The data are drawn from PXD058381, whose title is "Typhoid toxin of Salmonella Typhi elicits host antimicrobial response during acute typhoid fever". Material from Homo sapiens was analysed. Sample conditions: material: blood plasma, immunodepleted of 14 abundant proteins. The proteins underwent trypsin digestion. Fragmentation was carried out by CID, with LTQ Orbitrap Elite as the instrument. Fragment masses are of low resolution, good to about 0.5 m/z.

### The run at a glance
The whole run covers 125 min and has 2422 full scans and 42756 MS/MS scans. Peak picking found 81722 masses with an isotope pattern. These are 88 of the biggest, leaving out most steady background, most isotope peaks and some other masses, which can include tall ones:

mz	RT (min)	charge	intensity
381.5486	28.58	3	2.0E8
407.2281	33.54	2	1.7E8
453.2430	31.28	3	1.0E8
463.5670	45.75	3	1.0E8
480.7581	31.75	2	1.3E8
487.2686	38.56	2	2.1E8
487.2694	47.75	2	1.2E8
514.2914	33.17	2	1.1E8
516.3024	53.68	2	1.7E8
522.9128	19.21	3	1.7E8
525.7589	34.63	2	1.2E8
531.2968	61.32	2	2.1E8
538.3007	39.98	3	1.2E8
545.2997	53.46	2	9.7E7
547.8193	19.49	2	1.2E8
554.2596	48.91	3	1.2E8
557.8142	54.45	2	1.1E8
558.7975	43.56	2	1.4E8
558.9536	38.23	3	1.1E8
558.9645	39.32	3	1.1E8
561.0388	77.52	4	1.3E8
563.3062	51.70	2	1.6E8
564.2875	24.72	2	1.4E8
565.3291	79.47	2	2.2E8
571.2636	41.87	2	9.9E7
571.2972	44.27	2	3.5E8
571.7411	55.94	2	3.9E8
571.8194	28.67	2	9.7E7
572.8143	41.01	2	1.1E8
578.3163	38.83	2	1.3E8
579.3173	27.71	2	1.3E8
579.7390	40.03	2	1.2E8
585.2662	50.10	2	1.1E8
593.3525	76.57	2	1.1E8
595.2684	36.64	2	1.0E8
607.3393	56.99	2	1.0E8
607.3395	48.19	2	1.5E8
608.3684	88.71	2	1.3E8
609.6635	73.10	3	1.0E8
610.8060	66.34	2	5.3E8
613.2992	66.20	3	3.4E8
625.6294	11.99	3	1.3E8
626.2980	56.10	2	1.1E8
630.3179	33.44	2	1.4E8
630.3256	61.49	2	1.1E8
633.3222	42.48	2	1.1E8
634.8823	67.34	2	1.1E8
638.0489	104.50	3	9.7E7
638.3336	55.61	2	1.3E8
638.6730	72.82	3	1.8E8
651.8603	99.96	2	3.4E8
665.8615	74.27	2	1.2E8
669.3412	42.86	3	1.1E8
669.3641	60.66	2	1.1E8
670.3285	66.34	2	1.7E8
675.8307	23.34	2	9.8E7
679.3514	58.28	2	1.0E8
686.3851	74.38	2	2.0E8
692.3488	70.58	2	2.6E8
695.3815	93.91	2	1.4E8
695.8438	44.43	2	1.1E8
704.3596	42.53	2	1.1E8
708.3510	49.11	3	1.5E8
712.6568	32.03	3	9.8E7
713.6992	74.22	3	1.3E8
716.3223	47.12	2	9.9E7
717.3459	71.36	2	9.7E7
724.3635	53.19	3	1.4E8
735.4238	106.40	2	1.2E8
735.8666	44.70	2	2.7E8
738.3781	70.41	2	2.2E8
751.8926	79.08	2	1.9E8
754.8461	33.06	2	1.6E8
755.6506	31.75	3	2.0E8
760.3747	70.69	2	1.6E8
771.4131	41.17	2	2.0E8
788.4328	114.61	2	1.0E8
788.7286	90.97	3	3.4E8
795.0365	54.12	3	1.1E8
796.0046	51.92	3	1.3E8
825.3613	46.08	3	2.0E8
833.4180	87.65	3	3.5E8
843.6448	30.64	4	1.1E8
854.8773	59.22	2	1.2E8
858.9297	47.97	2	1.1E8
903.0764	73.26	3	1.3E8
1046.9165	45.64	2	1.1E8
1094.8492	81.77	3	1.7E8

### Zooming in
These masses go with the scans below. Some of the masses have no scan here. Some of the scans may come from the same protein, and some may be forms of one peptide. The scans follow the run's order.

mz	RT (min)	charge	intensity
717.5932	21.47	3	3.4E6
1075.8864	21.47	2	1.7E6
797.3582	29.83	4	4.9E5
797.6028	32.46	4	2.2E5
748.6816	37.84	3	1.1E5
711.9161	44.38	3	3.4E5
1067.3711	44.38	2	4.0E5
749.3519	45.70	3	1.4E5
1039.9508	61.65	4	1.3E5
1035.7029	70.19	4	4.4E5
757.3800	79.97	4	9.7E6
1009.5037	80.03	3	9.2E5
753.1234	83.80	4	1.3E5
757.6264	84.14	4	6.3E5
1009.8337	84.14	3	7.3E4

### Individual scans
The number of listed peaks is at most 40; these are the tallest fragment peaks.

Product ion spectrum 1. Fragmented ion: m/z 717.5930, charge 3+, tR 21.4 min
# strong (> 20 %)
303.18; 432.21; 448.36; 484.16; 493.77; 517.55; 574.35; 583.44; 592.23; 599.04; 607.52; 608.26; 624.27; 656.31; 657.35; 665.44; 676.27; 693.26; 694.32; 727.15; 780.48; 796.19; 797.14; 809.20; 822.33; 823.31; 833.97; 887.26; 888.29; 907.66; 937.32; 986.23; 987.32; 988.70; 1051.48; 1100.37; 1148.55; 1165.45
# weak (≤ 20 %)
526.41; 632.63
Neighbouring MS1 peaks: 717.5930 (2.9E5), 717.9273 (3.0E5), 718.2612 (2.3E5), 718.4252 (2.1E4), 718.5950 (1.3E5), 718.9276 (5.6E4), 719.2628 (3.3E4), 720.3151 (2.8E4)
Explained peaks:
mz,ion
303.18,y2 +QR
432.21,y3 +E
592.23,y4 +C(+57.02)
693.26,y5 +T
822.33,y6 +E
937.32,y7 +D
1051.48,y8 +N
526.41,y8++
1165.45,y9 +N
583.44,y9++
632.63,y10++ +V
484.16,b3 +C(+57.02)C(+57.02)Y
599.04,b4 +D
727.15,b6 +GA
887.26,b7 +C(+57.02)
986.23,b8 +V
493.77,b8++
1100.37,b9 +N
607.52,b10++ +N
665.44,b11++ +D
780.48,b13++ +ET
988.70,b16++ +C(+57.02)EQ
676.27,y5-NH3
656.31,b11-H2O++ or b5
694.32,y5 13C
823.31,y6 13C
888.29,b7 13C
987.32,b8 13C
Leading candidate: C(+57.02)C(+57.02)YDGAC(+57.02)VNNDETC(+57.02)EQR
How sure: 99%

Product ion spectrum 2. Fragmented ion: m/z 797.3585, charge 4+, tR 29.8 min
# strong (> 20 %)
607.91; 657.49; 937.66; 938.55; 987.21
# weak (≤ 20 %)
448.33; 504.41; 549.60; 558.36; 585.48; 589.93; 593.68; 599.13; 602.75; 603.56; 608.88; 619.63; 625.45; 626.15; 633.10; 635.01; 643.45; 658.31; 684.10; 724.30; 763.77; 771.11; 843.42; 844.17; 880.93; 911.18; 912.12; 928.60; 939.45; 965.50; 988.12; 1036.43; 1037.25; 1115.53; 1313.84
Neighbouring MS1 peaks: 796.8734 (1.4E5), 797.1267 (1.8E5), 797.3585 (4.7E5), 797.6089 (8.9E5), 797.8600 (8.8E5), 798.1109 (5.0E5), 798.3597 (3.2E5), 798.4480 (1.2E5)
Explained peaks:
mz,ion
937.66,y16++
1115.53,b10
558.36,b10++
607.91,b11++ +V
657.49,b12++ +V
625.45,y16+++ or a6
633.10,y11++ or y6-H2O
987.21,y17++ or b9
1036.43,y18++ or y9-NH3
Leading candidate: HPYTGPSC(+57.02)SQVVPVC(+57.02)RPNPC(+57.02)QNGATC(+57.02)SR
How sure: 60%

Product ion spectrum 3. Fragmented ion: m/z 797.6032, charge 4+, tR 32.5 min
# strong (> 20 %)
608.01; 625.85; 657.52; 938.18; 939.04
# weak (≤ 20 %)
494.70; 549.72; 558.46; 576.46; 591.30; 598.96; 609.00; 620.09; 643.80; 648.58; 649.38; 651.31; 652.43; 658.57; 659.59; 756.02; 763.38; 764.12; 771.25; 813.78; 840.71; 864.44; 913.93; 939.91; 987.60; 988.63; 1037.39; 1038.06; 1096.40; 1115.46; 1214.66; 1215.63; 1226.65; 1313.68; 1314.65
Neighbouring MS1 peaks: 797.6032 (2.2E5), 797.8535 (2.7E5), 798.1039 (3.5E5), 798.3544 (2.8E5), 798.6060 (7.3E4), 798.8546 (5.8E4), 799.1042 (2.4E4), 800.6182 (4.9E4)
Explained peaks:
mz,ion
651.31,y6
938.18,y16++
625.85,y16+++
1115.46,b10
558.46,b10++
1214.66,b11 +V
608.01,b11++
1313.68,b12 +V
657.52,b12++
648.58,b12-H2O++
987.60,y17++ or b9
1215.63,b11 13C
1314.65,b12 13C
Leading candidate: HPYTGPSC(+57.02)SQVVPVC(+57.02)RPNPC(+57.02)QN(+0.98)GATC(+57.02)SR
How sure: 65%
Other possibilities: HPYTGPSC(+57.02)SQVVPVC(+57.02)R(+0.98)PNPC(+57.02)QNGATC(+57.02)SR (15%); HPYTGPSC(+57.02)SQVVPVC(+57.02)RPN(+0.98)PC(+57.02)QNGATC(+57.02)SR (5%)
The site of the modification is ambiguous.

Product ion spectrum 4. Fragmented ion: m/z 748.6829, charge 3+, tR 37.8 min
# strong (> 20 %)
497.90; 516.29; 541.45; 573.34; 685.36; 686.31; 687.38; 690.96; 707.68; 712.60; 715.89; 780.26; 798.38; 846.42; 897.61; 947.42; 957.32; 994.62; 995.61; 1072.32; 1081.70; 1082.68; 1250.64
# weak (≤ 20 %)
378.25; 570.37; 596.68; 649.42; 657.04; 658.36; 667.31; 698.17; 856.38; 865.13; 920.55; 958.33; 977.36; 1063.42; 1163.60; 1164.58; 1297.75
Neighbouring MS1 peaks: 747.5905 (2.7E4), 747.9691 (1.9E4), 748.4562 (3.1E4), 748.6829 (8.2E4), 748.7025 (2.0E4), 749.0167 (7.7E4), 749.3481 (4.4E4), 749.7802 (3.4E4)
Explained peaks:
mz,ion
570.37,y5
685.36,y6 +D
798.38,y7 +I
897.61,y8 +V
994.62,y9 +P
497.90,y9++
1081.70,y10 +S
541.45,y10++
1297.75,y12 +SE
649.42,y12++
865.13,y16++
920.55,y17++ +E(-18.01)
516.29,b5
573.34,b6 +G
686.31,b7 +I
846.42,b8 +C(+57.02)
947.42,b9 +T
1163.60,b11 +SE
1250.64,b12 +S
667.31,y6-H2O
690.96,y13-H2O++
658.36,a7
780.26,y14++ or b15++
687.38,b7 13C
995.61,y9 13C
Leading candidate: M(+15.99)SAVE(-18.01)GIC(+57.02)TSESPVIDHQGTK
How sure: 55%
Other possibilities: M(+15.99)SAVEGIC(+57.02)T(-18.01)SESPVIDHQGTK (15%); M(+15.99)S(-18.01)AVEGIC(+57.02)TSESPVIDHQGTK (10%)
The site of the modification is ambiguous.

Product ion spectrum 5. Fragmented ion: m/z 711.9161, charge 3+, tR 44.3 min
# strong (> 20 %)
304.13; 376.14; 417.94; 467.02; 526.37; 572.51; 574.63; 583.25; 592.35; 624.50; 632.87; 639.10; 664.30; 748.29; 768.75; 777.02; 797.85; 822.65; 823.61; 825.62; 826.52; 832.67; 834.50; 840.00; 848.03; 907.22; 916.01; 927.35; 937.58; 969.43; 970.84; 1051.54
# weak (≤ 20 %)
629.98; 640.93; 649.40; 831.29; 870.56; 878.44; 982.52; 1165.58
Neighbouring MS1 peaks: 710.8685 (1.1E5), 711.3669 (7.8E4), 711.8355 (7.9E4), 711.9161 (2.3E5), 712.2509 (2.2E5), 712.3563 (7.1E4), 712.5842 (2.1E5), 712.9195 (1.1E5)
Against scan 1, this peptide measures about 17.03 Da lighter. Shared peaks include scan 1's y4, y7, y8, y8++, y9, y9++ and y10++. Shifted by that mass: that scan's b8 to 969.43.
Explained peaks:
mz,ion
592.35,y4
937.58,y7 +DET
1051.54,y8 +N
526.37,y8++
1165.58,y9 +N
583.25,y9++
632.87,y10++ +V
748.29,y12++ +AC(+57.02)
777.02,y13++ +G
834.50,y14++ +D
916.01,y15++ +Y
304.13,b2 +C(+39.99)C(+57.02)
969.43,b8
Leading candidate: C(+39.99)C(+57.02)YDGAC(+57.02)VNNDETC(+57.02)EQR
How sure: 90%

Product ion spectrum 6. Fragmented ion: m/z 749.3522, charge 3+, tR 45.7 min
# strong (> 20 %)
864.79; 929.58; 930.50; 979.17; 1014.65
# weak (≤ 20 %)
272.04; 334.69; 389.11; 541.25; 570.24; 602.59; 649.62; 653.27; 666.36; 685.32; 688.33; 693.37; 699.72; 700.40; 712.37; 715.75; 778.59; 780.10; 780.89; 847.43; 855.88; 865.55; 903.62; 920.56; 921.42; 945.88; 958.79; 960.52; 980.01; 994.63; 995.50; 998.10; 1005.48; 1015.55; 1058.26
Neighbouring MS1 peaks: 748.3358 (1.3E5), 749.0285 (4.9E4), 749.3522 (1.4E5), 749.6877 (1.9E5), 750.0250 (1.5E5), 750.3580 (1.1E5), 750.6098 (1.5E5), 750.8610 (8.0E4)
Explained peaks:
mz,ion
570.24,y5
685.32,y6 +D
994.63,y9 +PVI
541.25,y10++ +S
649.62,y12++ +SE
780.10,y14++ +C(+57.02)T
864.79,y16++ +GI
929.58,y17++ +E
979.17,y18++ +V
653.27,y18+++
1014.65,y19++ +A
1058.26,y20++ +S
389.11,b4
688.33,b7 +EGI
855.88,y16-H2O++
920.56,y17-H2O++
1005.48,y19-H2O++
272.04,b3-H2O
666.36,b13-H2O++
699.72,y13++ or y20-H2O+++
Leading candidate: MSAVEGIC(+57.02)TSESPVIDHQGTK
How sure: 99%

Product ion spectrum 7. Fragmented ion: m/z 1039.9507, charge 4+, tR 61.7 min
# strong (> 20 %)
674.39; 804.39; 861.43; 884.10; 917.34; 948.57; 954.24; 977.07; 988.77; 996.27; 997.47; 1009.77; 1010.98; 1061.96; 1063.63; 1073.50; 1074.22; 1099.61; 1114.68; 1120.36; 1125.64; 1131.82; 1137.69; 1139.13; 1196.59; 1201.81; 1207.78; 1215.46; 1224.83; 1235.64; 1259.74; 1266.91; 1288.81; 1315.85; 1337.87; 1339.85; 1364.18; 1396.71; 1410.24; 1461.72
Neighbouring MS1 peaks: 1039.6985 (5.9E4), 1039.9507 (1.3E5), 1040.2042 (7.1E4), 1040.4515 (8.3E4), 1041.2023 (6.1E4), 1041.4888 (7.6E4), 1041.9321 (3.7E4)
Explained peaks:
mz,ion
861.43,y8
948.57,y9 +S
1063.63,y10 +D
1120.36,y11 +G
954.24,y18++
1259.74,y24++
1339.85,y25++ +C(+57.02)
1461.72,y27++ +MI
917.34,b7
884.10,b15++
997.47,b17++ +NL
1125.64,b19++ +QK
1266.91,b22++ +PGQ
804.39,y7 or b6
Leading candidate: QLYDHM(+15.99)IDDSMIC(+57.02)AGNLQKPGQDTC(+57.02)QGDSGGPLTC(+57.02)EK selected as M+1
How sure: 55%
Other possibilities: QLYDHM(+15.99)IDDSMIC(+57.02)AGNLQ(+0.98)KPGQDTC(+57.02)QGDSGGPLTC(+57.02)EK (10%); QLYDHM(+15.99)IDDSMIC(+57.02)AGNLQKPGQ(+0.98)DTC(+57.02)QGDSGGPLTC(+57.02)EK (5%); QLYDHM(+15.99)IDDSMIC(+57.02)AGN(+0.98)LQKPGQDTC(+57.02)QGDSGGPLTC(+57.02)EK (5%)

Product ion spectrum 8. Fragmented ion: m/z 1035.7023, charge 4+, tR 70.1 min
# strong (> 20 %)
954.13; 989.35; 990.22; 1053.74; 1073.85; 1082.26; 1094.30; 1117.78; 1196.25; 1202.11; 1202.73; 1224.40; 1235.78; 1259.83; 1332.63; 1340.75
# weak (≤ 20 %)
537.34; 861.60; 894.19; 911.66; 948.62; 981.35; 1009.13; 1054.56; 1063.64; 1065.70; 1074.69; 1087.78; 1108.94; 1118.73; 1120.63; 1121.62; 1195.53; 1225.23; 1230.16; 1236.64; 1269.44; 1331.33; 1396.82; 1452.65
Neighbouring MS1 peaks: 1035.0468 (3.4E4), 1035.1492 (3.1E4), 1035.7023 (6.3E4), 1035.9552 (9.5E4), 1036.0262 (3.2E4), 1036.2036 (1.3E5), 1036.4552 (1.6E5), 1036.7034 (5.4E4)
Explained peaks:
mz,ion
537.34,y4
861.60,y8
948.62,y9 +S
1063.64,y10 +D
1120.63,y11 +G
954.13,y18++
1082.26,y20++ +QK
1195.53,y22++ +NL
1224.40,y23++ +G
1259.83,y24++ +A
989.35,b17++
1053.74,b18++ +Q
1117.78,b19++ +K
911.66,b24+++
1235.78,b34+++
1009.13,y19-H2O++
1452.65,y27-H2O++
Leading candidate: QLYDHMIDDSMIC(+57.02)AGNLQKPGQDTC(+57.02)QGDSGGPLTC(+57.02)EK
How sure: 90%

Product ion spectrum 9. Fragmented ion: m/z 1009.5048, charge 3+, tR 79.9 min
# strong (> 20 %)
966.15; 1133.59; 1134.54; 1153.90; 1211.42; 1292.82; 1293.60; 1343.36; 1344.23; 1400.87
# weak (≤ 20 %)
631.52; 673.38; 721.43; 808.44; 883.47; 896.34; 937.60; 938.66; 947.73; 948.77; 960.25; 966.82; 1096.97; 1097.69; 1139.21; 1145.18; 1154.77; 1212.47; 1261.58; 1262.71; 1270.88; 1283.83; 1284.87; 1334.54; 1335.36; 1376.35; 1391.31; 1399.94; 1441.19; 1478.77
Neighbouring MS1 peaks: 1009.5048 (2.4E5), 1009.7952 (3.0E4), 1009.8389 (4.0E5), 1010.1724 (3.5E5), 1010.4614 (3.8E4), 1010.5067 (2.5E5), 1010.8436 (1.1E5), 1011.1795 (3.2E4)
Explained peaks:
mz,ion
673.38,y6
937.60,y8 +YT
1133.59,y10 +PV
1261.58,y11 +K
631.52,y11++
1096.97,y19++
1153.90,y20++ +N
1211.42,y21++ +D
1292.82,y22++ +Y
1343.36,y23++ +T
1399.94,y24++ +I
966.15,y25+++ +P
721.43,b6
883.47,b15++
947.73,b16++ +K
1441.19,b25++
1283.83,b22++ or y22-H2O++
1262.71,y11 13C
Leading candidate: MPITYDNGFLFIHTDKPVYTPDQSVK
How sure: 99%

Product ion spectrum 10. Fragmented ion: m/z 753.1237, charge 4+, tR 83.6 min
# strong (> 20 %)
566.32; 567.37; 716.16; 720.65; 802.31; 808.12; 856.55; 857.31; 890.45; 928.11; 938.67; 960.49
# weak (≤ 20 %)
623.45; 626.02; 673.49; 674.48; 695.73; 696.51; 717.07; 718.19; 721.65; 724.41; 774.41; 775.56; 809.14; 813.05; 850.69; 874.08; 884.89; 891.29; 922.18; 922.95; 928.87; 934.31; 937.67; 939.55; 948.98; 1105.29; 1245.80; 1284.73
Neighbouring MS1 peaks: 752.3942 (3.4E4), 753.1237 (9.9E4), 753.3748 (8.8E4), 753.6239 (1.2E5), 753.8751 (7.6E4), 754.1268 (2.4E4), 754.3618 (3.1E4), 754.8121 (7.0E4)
Relative to scan 9, this peptide measures about 17.03 Da lighter. The peaks in common include scan 9's y6 and y8. Shifted by that mass, divided by the ion's charge: scan 9's y25+++ to 960.49.
Explained peaks:
mz,ion
673.49,y6
774.41,y7 +T
937.67,y8 +Y
567.37,y10++ +PV
808.12,y14++
626.02,y16+++ +FI
802.31,y21+++
856.55,y22+++ +Y
890.45,y23+++ +T
928.11,y24+++ +I
960.49,y25+++ +P
850.69,b22+++ or y22-H2O+++
Leading candidate: MPITYDN(-17.03)GFLFIHTDKPVYTPDQSVK
How sure: 60%

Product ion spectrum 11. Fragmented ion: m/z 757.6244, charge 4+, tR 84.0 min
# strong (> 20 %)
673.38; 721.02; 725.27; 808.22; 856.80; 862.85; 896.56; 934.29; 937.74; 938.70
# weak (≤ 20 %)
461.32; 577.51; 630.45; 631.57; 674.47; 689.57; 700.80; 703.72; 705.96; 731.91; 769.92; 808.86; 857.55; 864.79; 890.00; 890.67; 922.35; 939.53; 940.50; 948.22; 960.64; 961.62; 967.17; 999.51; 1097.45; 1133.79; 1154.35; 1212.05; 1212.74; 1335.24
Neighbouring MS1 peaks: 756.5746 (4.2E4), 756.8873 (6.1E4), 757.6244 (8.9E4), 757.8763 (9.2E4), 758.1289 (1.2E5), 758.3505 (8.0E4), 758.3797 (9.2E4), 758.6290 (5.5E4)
Relative to scan 9, the neutral mass is about 0.98 Da heavier. The peaks in common include scan 9's b16++, y6, y8, y10 and y20++.
Explained peaks:
mz,ion
461.32,y4
673.38,y6 +PD
937.74,y8 +YT
1133.79,y10 +PV
808.22,y14++
864.79,y15++ +I
1154.35,y20++
769.92,y20+++
1212.05,y21++ +D
862.85,y22+++ +Y
896.56,y23+++ +T
934.29,y24+++ +I
948.22,b16++
961.62,b25+++
674.47,y6 13C
938.70,y8 13C
Leading candidate: MPITYDN(+0.98)GFLFIHTDKPVYTPDQSVK
How sure: 90%

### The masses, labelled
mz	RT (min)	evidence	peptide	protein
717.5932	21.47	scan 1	C(+57.02)C(+57.02)YDGAC(+57.02)VNNDETC(+57.02)EQR	C5
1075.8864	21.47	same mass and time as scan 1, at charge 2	C(+57.02)C(+57.02)YDGAC(+57.02)VNNDETC(+57.02)EQR	C5
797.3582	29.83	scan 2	HPYTGPSC(+57.02)SQVVPVC(+57.02)RPNPC(+57.02)QNGATC(+57.02)SR (uncertain)	HABP2, if the peptide is right
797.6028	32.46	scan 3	HPYTGPSC(+57.02)SQVVPVC(+57.02)RPNPC(+57.02)QN(+0.98)GATC(+57.02)SR (site uncertain)	HABP2
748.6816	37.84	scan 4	M(+15.99)SAVE(-18.01)GIC(+57.02)TSESPVIDHQGTK (site uncertain)	C5
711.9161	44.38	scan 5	C(+39.99)C(+57.02)YDGAC(+57.02)VNNDETC(+57.02)EQR	C5
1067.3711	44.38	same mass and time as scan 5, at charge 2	C(+39.99)C(+57.02)YDGAC(+57.02)VNNDETC(+57.02)EQR	C5
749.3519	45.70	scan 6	MSAVEGIC(+57.02)TSESPVIDHQGTK	C5
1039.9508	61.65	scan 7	QLYDHM(+15.99)IDDSMIC(+57.02)AGNLQKPGQDTC(+57.02)QGDSGGPLTC(+57.02)EK selected as M+1 (uncertain)	HABP2, if the peptide is right
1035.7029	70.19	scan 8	QLYDHMIDDSMIC(+57.02)AGNLQKPGQDTC(+57.02)QGDSGGPLTC(+57.02)EK	HABP2
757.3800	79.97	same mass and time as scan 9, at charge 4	MPITYDNGFLFIHTDKPVYTPDQSVK	C5
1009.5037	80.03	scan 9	MPITYDNGFLFIHTDKPVYTPDQSVK	C5
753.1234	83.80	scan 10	MPITYDN(-17.03)GFLFIHTDKPVYTPDQSVK (uncertain)	C5, if the peptide is right
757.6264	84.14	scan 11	MPITYDN(+0.98)GFLFIHTDKPVYTPDQSVK	C5
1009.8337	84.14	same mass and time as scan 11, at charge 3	MPITYDN(+0.98)GFLFIHTDKPVYTPDQSVK	C5

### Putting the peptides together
- Scans 1, 4, 5, 6, 9 and 11: 3 peptides of Complement C5 (C5, P01031). These scans cover residues 117-142, 698-714 and 859-879 of its 1676 residues. Scan 10 may belong here too.
- Scans 3 and 8: 2 peptides of Factor VII-activating protease (HABP2, Q14520). These scans cover residues 140-167 and 481-517 of its 560 residues. Scans 2 and 7 may belong here too.